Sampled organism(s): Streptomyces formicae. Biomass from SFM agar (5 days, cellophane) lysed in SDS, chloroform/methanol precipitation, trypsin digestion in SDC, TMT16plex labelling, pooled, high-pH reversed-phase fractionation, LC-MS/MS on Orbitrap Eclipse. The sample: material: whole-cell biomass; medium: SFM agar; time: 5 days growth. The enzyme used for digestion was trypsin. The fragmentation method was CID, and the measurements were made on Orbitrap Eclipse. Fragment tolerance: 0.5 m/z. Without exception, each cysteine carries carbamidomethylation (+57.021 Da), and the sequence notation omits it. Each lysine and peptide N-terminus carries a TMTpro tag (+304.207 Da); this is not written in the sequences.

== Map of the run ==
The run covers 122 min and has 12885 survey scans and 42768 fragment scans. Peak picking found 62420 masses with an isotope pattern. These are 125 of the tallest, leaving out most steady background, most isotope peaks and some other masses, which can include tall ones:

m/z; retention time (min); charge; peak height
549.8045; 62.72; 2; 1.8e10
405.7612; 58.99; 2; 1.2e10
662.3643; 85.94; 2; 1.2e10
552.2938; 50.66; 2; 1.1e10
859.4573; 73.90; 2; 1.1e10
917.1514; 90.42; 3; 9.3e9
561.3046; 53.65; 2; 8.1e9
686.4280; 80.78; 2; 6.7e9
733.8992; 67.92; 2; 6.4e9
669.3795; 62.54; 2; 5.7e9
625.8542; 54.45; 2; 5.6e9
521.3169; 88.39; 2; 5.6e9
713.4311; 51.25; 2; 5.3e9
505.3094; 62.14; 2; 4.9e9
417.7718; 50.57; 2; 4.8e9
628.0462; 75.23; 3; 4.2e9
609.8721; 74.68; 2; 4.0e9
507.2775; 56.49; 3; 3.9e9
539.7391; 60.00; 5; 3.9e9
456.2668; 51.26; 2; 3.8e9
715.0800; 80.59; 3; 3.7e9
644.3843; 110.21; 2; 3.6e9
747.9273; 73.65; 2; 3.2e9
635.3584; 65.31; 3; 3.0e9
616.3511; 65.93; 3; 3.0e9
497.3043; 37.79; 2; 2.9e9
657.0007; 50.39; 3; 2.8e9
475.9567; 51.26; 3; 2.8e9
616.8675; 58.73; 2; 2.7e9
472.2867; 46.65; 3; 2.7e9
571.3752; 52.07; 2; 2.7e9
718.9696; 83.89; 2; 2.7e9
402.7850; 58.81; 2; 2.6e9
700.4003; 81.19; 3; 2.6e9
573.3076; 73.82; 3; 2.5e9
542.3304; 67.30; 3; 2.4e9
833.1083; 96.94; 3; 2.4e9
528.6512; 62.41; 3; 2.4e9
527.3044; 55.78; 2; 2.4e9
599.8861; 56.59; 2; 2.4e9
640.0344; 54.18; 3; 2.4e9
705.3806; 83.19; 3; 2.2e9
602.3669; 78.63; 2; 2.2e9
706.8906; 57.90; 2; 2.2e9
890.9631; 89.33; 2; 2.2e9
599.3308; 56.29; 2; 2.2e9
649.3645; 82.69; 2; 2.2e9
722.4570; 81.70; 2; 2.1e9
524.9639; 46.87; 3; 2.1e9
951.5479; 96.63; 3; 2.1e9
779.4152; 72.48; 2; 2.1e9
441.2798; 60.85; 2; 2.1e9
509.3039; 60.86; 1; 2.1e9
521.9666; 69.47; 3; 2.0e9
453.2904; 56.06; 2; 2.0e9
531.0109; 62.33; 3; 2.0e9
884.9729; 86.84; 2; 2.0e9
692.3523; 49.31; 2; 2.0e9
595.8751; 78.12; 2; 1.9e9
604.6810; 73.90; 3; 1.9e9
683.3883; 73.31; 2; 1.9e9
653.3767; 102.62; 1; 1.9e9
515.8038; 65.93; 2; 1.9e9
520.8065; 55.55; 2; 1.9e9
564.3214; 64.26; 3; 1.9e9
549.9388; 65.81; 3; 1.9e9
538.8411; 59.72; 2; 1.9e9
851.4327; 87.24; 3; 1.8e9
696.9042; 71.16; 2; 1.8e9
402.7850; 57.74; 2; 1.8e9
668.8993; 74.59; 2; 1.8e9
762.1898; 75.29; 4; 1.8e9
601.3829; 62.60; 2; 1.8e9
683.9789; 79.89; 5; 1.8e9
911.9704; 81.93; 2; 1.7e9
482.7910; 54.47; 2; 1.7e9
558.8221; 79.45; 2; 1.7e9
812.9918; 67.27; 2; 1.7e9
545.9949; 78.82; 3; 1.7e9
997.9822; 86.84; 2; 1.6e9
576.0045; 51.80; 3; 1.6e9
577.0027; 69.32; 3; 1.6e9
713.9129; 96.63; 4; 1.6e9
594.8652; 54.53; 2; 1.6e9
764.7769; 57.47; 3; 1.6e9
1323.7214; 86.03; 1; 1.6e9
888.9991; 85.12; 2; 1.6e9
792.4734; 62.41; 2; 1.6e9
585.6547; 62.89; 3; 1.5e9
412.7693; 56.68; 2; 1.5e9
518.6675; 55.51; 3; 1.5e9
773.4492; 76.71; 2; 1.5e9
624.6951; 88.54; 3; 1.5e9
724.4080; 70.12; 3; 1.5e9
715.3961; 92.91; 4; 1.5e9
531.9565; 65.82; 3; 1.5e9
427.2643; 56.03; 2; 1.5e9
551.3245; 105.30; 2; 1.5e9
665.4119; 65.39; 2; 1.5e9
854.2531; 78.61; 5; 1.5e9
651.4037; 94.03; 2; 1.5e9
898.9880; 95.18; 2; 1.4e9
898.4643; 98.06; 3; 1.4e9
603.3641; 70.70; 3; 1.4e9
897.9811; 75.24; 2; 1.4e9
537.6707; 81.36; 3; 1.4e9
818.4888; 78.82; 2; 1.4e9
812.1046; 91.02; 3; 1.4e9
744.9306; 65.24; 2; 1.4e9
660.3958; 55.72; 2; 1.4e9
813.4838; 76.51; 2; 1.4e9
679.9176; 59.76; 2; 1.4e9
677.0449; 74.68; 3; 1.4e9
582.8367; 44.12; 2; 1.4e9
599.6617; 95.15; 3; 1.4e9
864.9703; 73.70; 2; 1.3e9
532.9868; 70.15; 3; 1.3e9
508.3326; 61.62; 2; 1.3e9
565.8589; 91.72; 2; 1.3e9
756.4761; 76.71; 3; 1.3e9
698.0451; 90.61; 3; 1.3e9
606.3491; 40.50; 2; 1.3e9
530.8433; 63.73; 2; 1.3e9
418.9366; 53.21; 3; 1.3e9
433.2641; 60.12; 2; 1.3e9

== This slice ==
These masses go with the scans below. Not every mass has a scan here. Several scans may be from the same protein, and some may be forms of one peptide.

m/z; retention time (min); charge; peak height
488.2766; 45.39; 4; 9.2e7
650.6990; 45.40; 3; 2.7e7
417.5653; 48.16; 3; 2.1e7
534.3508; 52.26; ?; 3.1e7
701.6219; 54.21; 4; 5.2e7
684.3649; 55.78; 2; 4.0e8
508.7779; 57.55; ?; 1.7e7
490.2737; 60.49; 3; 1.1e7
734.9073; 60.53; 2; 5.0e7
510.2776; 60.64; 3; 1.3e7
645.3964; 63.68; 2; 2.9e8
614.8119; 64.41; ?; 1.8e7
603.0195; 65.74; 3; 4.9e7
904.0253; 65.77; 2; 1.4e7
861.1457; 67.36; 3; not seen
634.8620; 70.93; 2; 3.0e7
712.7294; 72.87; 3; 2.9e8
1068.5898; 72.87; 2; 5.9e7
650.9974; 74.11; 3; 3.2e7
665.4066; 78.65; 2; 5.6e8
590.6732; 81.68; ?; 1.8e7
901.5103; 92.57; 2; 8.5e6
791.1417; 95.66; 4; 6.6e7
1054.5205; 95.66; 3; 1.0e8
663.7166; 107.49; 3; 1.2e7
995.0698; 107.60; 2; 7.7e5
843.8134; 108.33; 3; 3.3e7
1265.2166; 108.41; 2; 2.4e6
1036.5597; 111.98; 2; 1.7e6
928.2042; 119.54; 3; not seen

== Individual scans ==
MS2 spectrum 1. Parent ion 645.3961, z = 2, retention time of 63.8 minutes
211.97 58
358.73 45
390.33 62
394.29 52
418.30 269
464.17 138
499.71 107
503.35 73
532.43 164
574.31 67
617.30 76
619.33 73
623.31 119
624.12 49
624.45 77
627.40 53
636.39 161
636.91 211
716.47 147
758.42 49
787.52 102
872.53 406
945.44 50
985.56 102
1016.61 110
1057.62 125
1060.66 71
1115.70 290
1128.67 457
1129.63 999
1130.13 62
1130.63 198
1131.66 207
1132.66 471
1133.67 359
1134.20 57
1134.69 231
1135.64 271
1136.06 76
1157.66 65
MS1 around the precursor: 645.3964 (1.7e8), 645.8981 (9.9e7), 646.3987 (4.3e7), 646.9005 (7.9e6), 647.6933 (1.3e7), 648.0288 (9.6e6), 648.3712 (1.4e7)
Interpreted peaks:
390.33	a1
418.30	b1
503.35	y5
532.43	b2
574.31	y6
636.39	parent-H2O^2+
716.47	b4
758.42	y8
787.52	b5
872.53	y9
945.44	b7
1016.61	b8
1115.70	b9
Proposed peptides:
1. LNIAAGTAVR (95%)

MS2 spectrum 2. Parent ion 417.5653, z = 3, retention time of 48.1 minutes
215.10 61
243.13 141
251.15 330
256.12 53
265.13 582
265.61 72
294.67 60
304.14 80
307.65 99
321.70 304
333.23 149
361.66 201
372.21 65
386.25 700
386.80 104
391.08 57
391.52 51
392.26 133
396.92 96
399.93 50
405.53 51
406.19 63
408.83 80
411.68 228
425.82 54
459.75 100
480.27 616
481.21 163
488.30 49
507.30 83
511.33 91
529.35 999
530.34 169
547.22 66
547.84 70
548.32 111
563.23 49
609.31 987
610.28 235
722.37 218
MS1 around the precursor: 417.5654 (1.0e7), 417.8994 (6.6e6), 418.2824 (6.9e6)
Interpreted peaks:
265.13	b2^2+
321.70	b3^2+
333.23	y3
361.66	y6^2+
386.25	b4^2+
392.26	b1
411.68	parent-H2O^3+
459.75	b5^2+
480.27	y4
481.21	y4 isotope
488.30	b6^2+
511.33	b2-H2O
529.35	b2
530.34	b2 isotope
609.31	y5
610.28	y5 isotope
722.37	y6
Proposed peptides:
1. SHIEFGTR (99%)

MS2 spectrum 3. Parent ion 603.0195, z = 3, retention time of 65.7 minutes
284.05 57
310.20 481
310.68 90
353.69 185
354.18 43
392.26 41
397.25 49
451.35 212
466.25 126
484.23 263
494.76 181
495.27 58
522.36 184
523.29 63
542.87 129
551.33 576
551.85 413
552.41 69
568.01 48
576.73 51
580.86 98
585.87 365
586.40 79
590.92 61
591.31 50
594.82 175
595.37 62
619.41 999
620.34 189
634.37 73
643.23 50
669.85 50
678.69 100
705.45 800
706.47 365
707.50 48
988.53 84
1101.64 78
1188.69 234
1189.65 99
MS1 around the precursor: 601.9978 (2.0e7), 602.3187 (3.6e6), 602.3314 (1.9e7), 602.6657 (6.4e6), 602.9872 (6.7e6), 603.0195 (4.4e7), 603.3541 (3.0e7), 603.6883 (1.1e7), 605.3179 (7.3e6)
Interpreted peaks:
310.20	y3^2+
353.69	y4^2+ or b4^2+
451.35	y1
466.25	y6-NH3^2+ or y6-H2O^2+
522.36	y2
523.29	y2 isotope
551.33	b8^2+
585.87	b9-H2O^2+
594.82	b9^2+
619.41	y3
620.34	y3 isotope
634.37	b3
669.85	b11-H2O^2+
678.69	b11^2+
705.45	b4
706.47	y4
707.50	y4 isotope
988.53	b7
1101.64	b8
1188.69	b9
1189.65	b9 isotope
Proposed peptides:
1. TDLAPGELSPAK (99%)

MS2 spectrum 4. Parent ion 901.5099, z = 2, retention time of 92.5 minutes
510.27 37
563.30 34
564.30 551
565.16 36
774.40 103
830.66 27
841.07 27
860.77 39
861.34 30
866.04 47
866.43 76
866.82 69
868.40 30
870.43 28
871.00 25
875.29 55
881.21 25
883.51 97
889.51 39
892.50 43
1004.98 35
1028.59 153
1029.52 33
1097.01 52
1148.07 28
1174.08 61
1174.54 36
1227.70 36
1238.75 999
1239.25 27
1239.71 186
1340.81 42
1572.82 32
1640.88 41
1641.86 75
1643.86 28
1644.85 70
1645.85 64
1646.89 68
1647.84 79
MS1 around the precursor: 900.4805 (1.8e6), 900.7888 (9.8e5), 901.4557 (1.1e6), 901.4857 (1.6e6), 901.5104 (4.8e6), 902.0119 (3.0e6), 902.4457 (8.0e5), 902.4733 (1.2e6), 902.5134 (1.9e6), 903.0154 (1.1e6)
Interpreted peaks:
564.30	b3
565.16	b3 isotope
774.40	b5
892.50	parent-H2O^2+
1028.59	y9
1029.52	y9 isotope
1227.70	b10
1238.75	y11
1340.81	b11
Proposed peptides:
1. SGDPLPGSVLLWTR (65%)

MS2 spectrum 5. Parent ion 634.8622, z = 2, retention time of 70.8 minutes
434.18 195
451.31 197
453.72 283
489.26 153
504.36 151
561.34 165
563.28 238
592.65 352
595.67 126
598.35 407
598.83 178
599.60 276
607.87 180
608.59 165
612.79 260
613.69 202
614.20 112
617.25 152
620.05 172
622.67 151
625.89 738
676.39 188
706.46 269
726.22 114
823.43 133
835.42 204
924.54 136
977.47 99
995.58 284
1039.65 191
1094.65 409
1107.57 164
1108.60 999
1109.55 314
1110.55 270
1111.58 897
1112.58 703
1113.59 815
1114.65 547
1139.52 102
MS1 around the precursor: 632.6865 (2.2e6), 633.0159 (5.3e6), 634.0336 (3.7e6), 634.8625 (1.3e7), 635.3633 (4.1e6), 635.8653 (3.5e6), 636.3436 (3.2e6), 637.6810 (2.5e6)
Interpreted peaks:
434.18	b1
563.28	b2
625.89	parent-H2O^2+
676.39	b3
706.46	y6
823.43	b4
835.42	y7
924.54	b5
977.47	b6-H2O
995.58	b6
1094.65	b7
Proposed peptides:
1. EELFTAVR (99%)

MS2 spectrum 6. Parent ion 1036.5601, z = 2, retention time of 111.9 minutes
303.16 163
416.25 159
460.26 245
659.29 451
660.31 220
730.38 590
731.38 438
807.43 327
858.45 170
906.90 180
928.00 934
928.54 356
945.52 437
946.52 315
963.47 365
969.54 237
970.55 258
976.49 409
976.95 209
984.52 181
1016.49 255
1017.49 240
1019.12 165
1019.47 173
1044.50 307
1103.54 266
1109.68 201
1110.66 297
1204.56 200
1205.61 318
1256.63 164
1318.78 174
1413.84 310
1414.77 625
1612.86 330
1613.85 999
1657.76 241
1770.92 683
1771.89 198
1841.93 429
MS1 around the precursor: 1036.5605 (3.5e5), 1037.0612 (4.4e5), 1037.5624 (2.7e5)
Interpreted peaks: -
Proposed peptides: not identified

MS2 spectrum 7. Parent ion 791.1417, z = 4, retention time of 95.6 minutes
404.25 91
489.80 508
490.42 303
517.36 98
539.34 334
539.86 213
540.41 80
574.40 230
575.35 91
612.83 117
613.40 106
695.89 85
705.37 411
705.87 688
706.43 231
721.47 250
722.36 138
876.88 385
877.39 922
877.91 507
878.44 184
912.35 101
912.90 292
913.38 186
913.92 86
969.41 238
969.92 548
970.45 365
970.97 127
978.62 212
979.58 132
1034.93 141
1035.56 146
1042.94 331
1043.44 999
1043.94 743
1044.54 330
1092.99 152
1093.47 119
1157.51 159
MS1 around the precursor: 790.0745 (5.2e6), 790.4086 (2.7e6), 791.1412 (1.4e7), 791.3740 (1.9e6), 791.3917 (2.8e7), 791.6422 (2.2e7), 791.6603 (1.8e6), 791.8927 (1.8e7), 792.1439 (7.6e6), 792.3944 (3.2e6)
Interpreted peaks:
404.25	b1
517.36	b2
574.40	b3
575.35	b3 isotope
695.89	y16^3+
721.47	b4
722.36	b4 isotope
877.39	y13^2+
912.90	y14^2+
969.92	y15^2+
978.62	b6
979.58	b6 isotope
1043.44	y16^2+
1043.94	b15-H2O^2+
1092.99	y17^2+
1093.47	b16-H2O^2+
1157.51	y18^2+ or b17-H2O^2+
Proposed peptides:
1. VIGFQEVFNAPYFCQVQEPEHYR (90%)

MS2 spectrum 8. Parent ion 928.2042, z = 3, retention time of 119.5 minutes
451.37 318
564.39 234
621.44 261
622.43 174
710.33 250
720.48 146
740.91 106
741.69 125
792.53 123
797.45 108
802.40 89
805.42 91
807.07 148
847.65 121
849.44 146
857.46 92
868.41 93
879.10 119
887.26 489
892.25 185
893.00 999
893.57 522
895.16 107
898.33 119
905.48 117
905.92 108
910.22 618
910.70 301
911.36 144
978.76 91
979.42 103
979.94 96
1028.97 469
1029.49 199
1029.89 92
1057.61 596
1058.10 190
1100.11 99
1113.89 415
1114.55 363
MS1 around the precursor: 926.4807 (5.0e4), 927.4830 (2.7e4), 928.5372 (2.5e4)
Interpreted peaks: -
Proposed peptides: none found

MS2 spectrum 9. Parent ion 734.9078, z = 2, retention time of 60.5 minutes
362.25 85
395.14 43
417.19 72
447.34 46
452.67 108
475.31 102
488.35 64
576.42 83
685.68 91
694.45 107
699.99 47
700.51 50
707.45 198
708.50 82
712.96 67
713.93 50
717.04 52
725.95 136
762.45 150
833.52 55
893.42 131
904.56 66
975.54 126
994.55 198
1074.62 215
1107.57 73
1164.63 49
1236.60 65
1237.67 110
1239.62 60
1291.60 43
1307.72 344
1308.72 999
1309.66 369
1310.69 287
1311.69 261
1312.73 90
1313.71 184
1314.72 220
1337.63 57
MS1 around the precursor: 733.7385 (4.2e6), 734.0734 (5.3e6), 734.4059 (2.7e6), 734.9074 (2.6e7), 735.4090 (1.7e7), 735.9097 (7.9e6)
Interpreted peaks:
362.25	b1
395.14	y3
447.34	a2
475.31	b2
576.42	b3
707.45	y7
708.50	y7 isotope
725.95	parent-H2O^2+
762.45	b5
833.52	b6
893.42	y9
904.56	b7
975.54	b8
994.55	y10
1074.62	b9
1107.57	y11
1237.67	b10
Proposed peptides:
1. GLTGEAAAVYGR (99%)

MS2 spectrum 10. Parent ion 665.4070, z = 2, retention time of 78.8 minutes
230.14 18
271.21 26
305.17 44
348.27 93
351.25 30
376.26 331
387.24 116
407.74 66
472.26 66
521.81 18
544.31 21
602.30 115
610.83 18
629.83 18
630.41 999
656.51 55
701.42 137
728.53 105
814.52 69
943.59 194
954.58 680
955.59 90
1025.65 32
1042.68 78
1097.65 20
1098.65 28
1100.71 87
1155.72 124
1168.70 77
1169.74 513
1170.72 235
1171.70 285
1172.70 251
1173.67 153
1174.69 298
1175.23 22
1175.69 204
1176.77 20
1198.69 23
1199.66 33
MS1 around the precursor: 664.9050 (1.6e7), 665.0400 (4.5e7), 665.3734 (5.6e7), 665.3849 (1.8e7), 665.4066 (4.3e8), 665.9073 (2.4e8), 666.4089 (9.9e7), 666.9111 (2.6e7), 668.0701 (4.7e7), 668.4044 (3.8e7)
Interpreted peaks:
271.21	y2-NH3
348.27	a1
376.26	b1
387.24	y3
602.30	b3
656.51	parent-H2O^2+
701.42	b4
728.53	y6
814.52	b5
943.59	b6
954.58	y8
955.59	y8 isotope
1025.65	b7-NH3
1042.68	b7
1155.72	b8
Proposed peptides:
1. APEVIEVLR (99%)

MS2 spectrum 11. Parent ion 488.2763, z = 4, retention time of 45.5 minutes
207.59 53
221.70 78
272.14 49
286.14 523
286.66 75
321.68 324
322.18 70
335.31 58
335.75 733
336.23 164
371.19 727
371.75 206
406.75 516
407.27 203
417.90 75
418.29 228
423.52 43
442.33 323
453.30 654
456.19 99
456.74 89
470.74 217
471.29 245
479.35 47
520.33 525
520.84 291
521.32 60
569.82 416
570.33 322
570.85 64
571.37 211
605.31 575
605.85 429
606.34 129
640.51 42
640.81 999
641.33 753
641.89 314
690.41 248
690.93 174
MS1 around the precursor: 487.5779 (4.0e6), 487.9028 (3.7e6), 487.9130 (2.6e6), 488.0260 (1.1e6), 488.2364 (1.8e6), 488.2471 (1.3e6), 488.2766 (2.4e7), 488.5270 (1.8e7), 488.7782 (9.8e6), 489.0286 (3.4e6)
Interpreted peaks:
221.70	b1^2+
286.14	b2^2+ or y3-NH3
335.75	b3^2+
371.19	b4^2+
406.75	b5^2+
442.33	b1
453.30	y5-H2O
456.74	b6^2+
470.74	y9^2+
471.29	y5
520.33	y10^2+
569.82	y11^2+
605.31	y12^2+
640.81	y13^2+
690.41	y14^2+
Proposed peptides:
1. HEVAAVVTRPDAPAGR (99%)

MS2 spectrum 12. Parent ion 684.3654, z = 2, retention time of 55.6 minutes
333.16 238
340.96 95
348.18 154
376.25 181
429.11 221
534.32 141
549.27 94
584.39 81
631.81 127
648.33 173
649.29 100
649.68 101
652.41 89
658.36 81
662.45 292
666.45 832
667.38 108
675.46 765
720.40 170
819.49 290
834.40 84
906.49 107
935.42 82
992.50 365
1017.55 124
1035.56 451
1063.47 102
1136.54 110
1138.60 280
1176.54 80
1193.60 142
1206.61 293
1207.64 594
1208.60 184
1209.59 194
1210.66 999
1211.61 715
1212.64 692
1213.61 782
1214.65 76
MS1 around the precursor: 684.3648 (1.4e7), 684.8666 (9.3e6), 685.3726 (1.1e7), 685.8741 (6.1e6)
Interpreted peaks:
333.16	y3
348.18	a1
376.25	b1
534.32	b3
549.27	y5
648.33	y6
675.46	parent-H2O^2+
720.40	b4
819.49	b5
834.40	y7
906.49	b6
935.42	y8
992.50	y9
1017.55	b7-H2O
1035.56	b7
1136.54	b8
1193.60	b9
Proposed peptides:
1. AGTWVSETGR (99%)

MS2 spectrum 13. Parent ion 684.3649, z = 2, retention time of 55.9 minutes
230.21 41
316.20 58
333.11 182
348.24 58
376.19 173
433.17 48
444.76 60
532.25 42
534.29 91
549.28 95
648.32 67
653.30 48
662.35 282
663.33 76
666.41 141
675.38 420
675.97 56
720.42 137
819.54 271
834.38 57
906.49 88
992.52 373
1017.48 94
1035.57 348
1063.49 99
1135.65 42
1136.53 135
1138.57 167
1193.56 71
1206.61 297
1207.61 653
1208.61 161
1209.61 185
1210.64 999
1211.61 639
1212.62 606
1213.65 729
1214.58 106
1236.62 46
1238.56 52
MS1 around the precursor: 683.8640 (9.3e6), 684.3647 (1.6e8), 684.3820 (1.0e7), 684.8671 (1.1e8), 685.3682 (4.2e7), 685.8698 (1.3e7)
The same precursor as scan 12 and at about the same time. Recurring here: scan 12's b7, b8, b9, y3, y5, y6, y7 and y9.
Interpreted peaks:
316.20	y3-NH3
333.11	y3
348.24	a1
376.19	b1
433.17	b2
532.25	y5-NH3
534.29	b3
549.28	y5
648.32	y6
675.38	parent-H2O^2+
720.42	b4
819.54	b5
834.38	y7
906.49	b6
992.52	y9
1017.48	b7-H2O
1035.57	b7
1136.53	b8
1193.56	b9
Proposed peptides:
1. AGTWVSETGR (99%)

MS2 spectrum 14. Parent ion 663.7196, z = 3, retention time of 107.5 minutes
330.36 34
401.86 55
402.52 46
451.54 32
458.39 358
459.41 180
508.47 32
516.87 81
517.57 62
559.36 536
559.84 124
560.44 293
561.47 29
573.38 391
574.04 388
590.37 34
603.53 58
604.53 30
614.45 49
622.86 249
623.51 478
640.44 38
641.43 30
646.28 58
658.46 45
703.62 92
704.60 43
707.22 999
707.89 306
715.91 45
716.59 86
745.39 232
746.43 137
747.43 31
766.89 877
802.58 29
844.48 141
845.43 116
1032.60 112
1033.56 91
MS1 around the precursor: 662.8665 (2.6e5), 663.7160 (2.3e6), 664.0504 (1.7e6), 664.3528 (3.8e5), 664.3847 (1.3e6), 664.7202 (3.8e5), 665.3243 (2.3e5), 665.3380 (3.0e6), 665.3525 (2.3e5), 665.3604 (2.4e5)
Interpreted peaks:
458.39	y3
516.87	b7^2+
559.36	y4
573.38	b8^2+
622.86	b9^2+
640.44	y5-H2O
658.46	y5
703.62	b4
704.60	b4 isotope
707.22	b11-H2O^2+
715.91	b11^2+
745.39	y6
746.43	y6 isotope
766.89	b12^2+
802.58	b5
844.48	y7
1032.60	b7
1033.56	b7 isotope
Proposed peptides:
1. VSLVVDDIVSVTPWR (90%)

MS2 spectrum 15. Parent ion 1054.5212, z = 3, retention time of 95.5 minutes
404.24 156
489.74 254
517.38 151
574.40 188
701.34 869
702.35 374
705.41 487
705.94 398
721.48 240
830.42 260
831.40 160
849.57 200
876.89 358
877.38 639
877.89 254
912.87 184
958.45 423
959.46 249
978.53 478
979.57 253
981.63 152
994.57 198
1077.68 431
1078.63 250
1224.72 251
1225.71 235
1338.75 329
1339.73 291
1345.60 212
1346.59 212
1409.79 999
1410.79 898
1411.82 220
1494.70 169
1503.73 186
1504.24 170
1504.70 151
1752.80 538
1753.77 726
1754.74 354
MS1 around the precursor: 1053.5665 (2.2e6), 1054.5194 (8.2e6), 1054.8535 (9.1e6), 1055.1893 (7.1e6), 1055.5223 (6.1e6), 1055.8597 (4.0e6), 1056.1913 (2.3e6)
The same neutral mass as scan 7, in a different charge state and at about the same time. Shared peaks include scan 7's b1, b2, b3, b4, b6, y13^2+ and y14^2+.
Interpreted peaks:
404.24	b1
489.74	b6^2+
517.38	b2
574.40	b3
701.34	y5
702.35	y5 isotope
705.41	b10^2+
721.48	b4
830.42	y6
831.40	y6 isotope
849.57	b5
877.38	y13^2+
912.87	y14^2+
958.45	y7
959.46	y7 isotope
978.53	b6
979.57	b6 isotope
1077.68	b7
1078.63	b7 isotope
1224.72	b8
1225.71	b8 isotope
1338.75	b9
1339.73	b9 isotope
1345.60	y10
1346.59	y10 isotope
1409.79	b10
1410.79	b10 isotope
1494.70	b22^2+
1752.80	y13
1753.77	y13 isotope
Proposed peptides:
1. VIGFQEVFNAPYFCQVQEPEHYR (99%)

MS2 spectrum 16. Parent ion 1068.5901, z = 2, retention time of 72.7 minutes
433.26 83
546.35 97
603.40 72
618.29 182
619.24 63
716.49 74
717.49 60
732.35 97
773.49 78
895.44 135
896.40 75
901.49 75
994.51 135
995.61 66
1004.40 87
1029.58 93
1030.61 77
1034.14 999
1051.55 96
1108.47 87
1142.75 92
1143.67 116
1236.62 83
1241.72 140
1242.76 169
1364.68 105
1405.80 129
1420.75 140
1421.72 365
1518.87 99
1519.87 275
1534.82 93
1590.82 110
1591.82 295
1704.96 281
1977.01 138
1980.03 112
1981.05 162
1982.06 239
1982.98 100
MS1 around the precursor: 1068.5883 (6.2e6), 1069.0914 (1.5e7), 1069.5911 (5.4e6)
Interpreted peaks:
433.26	b1
546.35	b2
603.40	b3
618.29	y6
619.24	y6 isotope
716.49	b4
732.35	y7
773.49	b5
895.44	y8
896.40	y8 isotope
901.49	b7
994.51	y9
995.61	y9 isotope
1029.58	b8
1030.61	b8 isotope
1142.75	b9
1241.72	b10
1420.75	y14
1518.87	b12
1590.82	y16
Proposed peptides:
1. QLGLGGAQIVYNPSATSR (99%)

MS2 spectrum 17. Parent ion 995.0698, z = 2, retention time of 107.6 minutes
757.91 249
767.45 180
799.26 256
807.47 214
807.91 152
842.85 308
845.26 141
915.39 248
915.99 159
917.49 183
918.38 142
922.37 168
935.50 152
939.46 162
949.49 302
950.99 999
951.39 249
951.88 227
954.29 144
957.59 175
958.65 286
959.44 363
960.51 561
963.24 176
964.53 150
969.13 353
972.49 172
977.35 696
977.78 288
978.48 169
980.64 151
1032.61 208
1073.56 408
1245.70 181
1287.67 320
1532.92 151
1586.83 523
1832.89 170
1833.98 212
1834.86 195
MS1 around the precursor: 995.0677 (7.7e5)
Interpreted peaks:
917.49	b6
939.46	y8-H2O
957.59	y8
1032.61	b7
Proposed peptides:
1. VSLVVDDIVSVTPWR (60%)
2. PQEEALSLRGALMLR as its M+1 isotope (10%)
Another sequence also explains some of the peaks.

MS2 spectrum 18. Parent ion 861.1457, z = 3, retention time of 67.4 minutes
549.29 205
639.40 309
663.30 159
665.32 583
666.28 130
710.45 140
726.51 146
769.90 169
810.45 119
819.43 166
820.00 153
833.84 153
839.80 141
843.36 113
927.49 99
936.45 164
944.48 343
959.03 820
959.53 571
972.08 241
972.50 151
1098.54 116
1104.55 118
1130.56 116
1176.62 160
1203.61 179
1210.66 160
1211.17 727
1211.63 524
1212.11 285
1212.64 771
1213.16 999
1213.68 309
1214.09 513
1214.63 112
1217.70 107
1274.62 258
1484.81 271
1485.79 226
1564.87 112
Interpreted peaks:
549.29	b5^2+
639.40	y7
665.32	b4
666.28	b4 isotope
710.45	y8
726.51	b9^2+
769.90	b10^2+
810.45	b11-H2O^2+
819.43	b11^2+
927.49	y10-NH3 or b13-H2O^2+
936.45	b13^2+
944.48	y10
959.03	y17^2+
972.08	b14^2+
1098.54	b17^2+
1130.56	y12
1176.62	b6-H2O
1217.70	y13
1274.62	y14
1484.81	y16
1485.79	y16 isotope
Proposed peptides:
1. SGTDKPLGSSVSFAPGVGGPR (99%)

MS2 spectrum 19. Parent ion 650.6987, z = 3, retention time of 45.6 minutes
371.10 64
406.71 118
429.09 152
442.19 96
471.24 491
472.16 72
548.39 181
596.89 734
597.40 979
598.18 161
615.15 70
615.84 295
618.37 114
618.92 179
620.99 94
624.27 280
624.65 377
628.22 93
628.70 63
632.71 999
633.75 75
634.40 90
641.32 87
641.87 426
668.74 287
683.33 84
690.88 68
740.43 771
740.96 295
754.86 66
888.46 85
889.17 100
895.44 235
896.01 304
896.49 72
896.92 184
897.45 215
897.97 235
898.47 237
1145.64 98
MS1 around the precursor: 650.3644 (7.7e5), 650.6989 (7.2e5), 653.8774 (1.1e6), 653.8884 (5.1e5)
Same neutral mass as scan 11, at another charge and at about the same time. Recurring here: that scan's b1, b4^2+, b5^2+, y5 and y14^2+.
Interpreted peaks:
371.10	b4^2+
406.71	b5^2+
442.19	b1
471.24	y5
472.16	y5 isotope
634.40	b9^2+
641.32	y13^2+
683.33	y7
690.88	y14^2+
740.43	b11^2+
754.86	y15^2+
888.46	b15^2+
Proposed peptides:
1. HEVAAVVTRPDAPAGR (99%)

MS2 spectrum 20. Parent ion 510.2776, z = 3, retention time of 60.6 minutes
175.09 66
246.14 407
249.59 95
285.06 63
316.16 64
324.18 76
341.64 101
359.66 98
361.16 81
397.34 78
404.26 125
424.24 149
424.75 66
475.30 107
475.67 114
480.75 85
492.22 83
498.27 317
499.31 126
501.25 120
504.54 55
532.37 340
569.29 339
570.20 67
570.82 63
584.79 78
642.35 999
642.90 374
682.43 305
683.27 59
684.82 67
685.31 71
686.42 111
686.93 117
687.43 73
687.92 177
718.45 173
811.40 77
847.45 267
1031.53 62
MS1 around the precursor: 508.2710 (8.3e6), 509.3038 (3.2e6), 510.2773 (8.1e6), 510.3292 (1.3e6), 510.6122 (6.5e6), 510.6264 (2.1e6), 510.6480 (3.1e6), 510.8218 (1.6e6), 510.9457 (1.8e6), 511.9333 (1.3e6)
Interpreted peaks:
175.09	y1
246.14	y2
249.59	y4^2+
285.06	y5^2+
341.64	y6^2+
361.16	y3
397.34	y7-H2O^2+
404.26	b1
424.24	b4^2+
480.75	b5^2+
498.27	y4
532.37	b2
569.29	y5
570.20	y5 isotope
584.79	b7^2+
642.35	b8^2+
682.43	y6
683.27	y6 isotope
718.45	b3
811.40	y7
847.45	b4
1031.53	b6
Proposed peptides:
1. VQWELAHDAR (99%)

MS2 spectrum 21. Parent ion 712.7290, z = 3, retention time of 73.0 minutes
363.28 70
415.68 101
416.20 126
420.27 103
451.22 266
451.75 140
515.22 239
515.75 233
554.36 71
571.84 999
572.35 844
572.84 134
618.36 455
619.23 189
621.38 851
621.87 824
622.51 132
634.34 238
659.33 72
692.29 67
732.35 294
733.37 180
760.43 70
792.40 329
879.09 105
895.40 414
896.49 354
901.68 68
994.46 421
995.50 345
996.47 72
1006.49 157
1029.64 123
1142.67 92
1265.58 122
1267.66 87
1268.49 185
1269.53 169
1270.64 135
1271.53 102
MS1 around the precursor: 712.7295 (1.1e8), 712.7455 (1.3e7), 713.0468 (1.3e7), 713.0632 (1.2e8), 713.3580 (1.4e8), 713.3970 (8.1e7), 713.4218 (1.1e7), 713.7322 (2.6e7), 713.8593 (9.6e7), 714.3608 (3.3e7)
The same neutral mass as scan 16, at another charge and at about the same time. Recurring here: that scan's b7, b8, b9, y7, y8 and y9.
Interpreted peaks:
363.28	y3
416.20	y4-H2O
451.22	b7^2+
554.36	y10^2+
571.84	b9^2+
618.36	y6 or y11^2+
621.38	b10^2+
732.35	y7
733.37	y7 isotope
760.43	b12^2+
895.40	y8
901.68	b7
994.46	y9
1029.64	b8
1142.67	b9
Proposed peptides:
1. QLGLGGAQIVYNPSATSR (90%)

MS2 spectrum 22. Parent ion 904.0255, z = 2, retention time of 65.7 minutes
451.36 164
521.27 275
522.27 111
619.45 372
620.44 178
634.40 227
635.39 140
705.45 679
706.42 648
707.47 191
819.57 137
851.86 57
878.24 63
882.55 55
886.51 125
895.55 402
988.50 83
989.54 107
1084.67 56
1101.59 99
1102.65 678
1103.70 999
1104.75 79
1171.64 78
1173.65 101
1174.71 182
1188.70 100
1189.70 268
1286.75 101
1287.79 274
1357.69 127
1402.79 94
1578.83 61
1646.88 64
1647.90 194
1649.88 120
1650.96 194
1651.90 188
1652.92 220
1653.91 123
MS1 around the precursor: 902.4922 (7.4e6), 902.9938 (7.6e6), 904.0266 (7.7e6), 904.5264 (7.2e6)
Same neutral mass as scan 3, at another charge and at about the same time. Recurring here: that scan's b3, b4, b7, b8, b9, y1 and y3.
Interpreted peaks:
451.36	y1
521.27	b2
619.45	y3
620.44	y3 isotope
634.40	b3
705.45	b4
819.57	y5
988.50	b7
1084.67	y8-H2O
1101.59	b8
1102.65	y8
1171.64	b9-NH3
1173.65	y9
1188.70	b9
1286.75	y10
Proposed peptides:
1. TDLAPGELSPAK (99%)

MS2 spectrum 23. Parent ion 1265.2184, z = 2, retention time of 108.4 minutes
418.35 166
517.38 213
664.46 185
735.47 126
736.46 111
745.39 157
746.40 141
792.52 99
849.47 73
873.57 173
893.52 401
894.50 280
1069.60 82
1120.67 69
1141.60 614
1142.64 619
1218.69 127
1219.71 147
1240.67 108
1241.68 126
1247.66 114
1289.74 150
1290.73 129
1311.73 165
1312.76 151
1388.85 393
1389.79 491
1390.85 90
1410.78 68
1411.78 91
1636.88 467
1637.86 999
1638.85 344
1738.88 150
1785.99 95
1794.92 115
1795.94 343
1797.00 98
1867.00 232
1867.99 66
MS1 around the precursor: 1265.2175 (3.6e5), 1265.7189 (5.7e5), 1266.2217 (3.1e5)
Interpreted peaks:
418.35	b1
517.38	b2
664.46	b3
735.47	b4
745.39	y7
792.52	b5
893.52	b6
894.50	b6 isotope
1120.67	b20^2+
1141.60	y11
1218.69	b9
1240.67	y12
1289.74	b10
1290.73	b10 isotope
1311.73	y13
1312.76	y13 isotope
1388.85	b11
1410.78	y14
1636.88	y16
1794.92	y18
Proposed peptides:
1. LVFAGTPEVAVPALDALIASDR (99%)

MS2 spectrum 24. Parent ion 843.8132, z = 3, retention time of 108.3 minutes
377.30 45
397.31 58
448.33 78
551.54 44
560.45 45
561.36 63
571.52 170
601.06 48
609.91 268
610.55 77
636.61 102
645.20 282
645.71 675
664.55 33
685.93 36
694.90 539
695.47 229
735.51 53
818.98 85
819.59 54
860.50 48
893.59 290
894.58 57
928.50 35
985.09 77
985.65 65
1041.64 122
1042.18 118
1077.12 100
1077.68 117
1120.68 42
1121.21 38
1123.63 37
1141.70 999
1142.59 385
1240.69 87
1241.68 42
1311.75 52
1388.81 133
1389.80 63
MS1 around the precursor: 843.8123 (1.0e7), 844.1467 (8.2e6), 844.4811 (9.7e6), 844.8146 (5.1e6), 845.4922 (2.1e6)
Same neutral mass as scan 23, in a different charge state and at about the same time. The peaks in common include scan 23's b3, b4, b6, b11, b20^2+, y11, y12 and y13.
Interpreted peaks:
377.30	y3
448.33	y4
561.36	y5
571.52	y11^2+
609.91	b9^2+
636.61	a3 or b10-H2O^2+
645.71	b10^2+
664.55	b3
685.93	b11-H2O^2+
694.90	b11^2+
735.51	b4
818.98	y16^2+
860.50	y8
893.59	b6
894.58	b6 isotope
928.50	b16^2+
985.09	b17^2+
1041.64	b18^2+
1077.12	b19^2+
1120.68	b20^2+
1123.63	y11-H2O
1141.70	y11
1142.59	y11 isotope
1240.69	y12
1241.68	y12 isotope
1311.75	y13
1388.81	b11
1389.80	b11 isotope
Proposed peptides:
1. LVFAGTPEVAVPALDALIASDR (90%)

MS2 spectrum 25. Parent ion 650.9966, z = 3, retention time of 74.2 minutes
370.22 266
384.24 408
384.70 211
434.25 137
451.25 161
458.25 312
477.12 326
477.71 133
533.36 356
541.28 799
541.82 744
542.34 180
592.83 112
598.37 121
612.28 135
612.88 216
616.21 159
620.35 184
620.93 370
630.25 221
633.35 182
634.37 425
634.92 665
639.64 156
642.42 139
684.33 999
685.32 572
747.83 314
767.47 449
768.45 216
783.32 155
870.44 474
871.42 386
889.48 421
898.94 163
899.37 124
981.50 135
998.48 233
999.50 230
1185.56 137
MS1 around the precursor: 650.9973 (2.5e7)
Interpreted peaks:
370.22	y3-NH3
384.24	b4^2+
434.25	b1
458.25	y4
533.36	b2
541.28	b6^2+
592.83	y9^2+
630.25	b3
634.37	b7^2+
684.33	y6
685.32	y6 isotope
747.83	b9^2+
767.47	b4
768.45	b4 isotope
783.32	b10^2+
870.44	y7
981.50	y8-NH3
998.48	y8
Proposed peptides:
1. EVPHWQWPEAPDR (99%)

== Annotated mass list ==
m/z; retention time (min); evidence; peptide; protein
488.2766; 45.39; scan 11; HEVAAVVTRPDAPAGR; fmt
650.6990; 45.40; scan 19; HEVAAVVTRPDAPAGR; fmt
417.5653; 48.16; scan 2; SHIEFGTR; Hemoglobin-like protein HbO (A0A291QCU8) (or a close relative)
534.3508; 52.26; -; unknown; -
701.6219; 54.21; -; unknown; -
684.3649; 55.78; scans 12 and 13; AGTWVSETGR; Alkaline phosphatase (A0A291Q712)
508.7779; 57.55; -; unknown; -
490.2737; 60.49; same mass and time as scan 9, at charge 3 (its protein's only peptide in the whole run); GLTGEAAAVYGR; Nitrate/nitrite transporter (A0A291Q9I2) (rests on one peptide)
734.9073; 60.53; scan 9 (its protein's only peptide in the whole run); GLTGEAAAVYGR; Nitrate/nitrite transporter (A0A291Q9I2) (rests on one peptide)
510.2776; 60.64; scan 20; VQWELAHDAR; Alkaline phosphatase (A0A291Q712)
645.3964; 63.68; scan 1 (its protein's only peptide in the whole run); LNIAAGTAVR; ureB (rests on one peptide)
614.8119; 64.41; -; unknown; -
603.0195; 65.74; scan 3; TDLAPGELSPAK; fmt
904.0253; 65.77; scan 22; TDLAPGELSPAK; fmt
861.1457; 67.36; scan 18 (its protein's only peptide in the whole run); SGTDKPLGSSVSFAPGVGGPR; Putative membrane protein (A0A291Q6K6) (rests on one peptide)
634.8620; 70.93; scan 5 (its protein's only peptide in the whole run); EELFTAVR; Two-component system response regulator (A0A291QFZ0) (rests on one peptide)
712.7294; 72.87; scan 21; QLGLGGAQIVYNPSATSR; N-carbamoylputrescine amidase / Omega amidase (Nit2-like protein) (A0A291QJ17)
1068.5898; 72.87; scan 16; QLGLGGAQIVYNPSATSR; N-carbamoylputrescine amidase / Omega amidase (Nit2-like protein) (A0A291QJ17)
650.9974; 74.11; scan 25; EVPHWQWPEAPDR; Hemoglobin-like protein HbO (A0A291QCU8) (or a close relative)
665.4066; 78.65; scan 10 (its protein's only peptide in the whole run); APEVIEVLR; Putative thioesterase (A0A291QLE5) (rests on one peptide)
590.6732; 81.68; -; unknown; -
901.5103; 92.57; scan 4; SGDPLPGSVLLWTR (uncertain); Alkaline phosphatase (A0A291Q712), if the peptide is right
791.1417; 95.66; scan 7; VIGFQEVFNAPYFCQVQEPEHYR; N-carbamoylputrescine amidase / Omega amidase (Nit2-like protein) (A0A291QJ17)
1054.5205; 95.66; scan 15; VIGFQEVFNAPYFCQVQEPEHYR; N-carbamoylputrescine amidase / Omega amidase (Nit2-like protein) (A0A291QJ17)
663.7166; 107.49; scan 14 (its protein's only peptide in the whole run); VSLVVDDIVSVTPWR; Pyridoxamine 5'-phosphate oxidase N-terminal domain-containing protein (A0A291QI50) (rests on one peptide)
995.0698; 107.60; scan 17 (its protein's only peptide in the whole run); VSLVVDDIVSVTPWR (uncertain); Pyridoxamine 5'-phosphate oxidase N-terminal domain-containing protein (A0A291QI50), if the peptide is right (rests on one peptide)
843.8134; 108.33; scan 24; LVFAGTPEVAVPALDALIASDR; fmt
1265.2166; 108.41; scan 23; LVFAGTPEVAVPALDALIASDR; fmt
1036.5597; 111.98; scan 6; unknown; -
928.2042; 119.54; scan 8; unknown; -

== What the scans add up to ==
- Scans 2 and 25: 2 peptides of Hemoglobin-like protein HbO (KY5_4286, A0A291QCU8). These scans cover residues 119-126 and 145-157 of its 159 residues.
- Scans 3, 11, 19, 22, 23 and 24: 3 peptides of Methionyl-tRNA formyltransferase (fmt, A0A291Q3C6). These scans cover residues 3-40 and 255-266 of its 314 residues.
- Scans 7, 15, 16 and 21: 2 peptides of N-carbamoylputrescine amidase / Omega amidase (Nit2-like protein) (KY5_6701, A0A291QJ17). These scans cover residues 39-61 and 166-183 of its 280 residues.
- Scans 12, 13 and 20: 2 peptides of Alkaline phosphatase (KY5_2288c, A0A291Q712). These scans cover residues 99-108 and 147-156 of its 544 residues. Scan 4 may belong here too.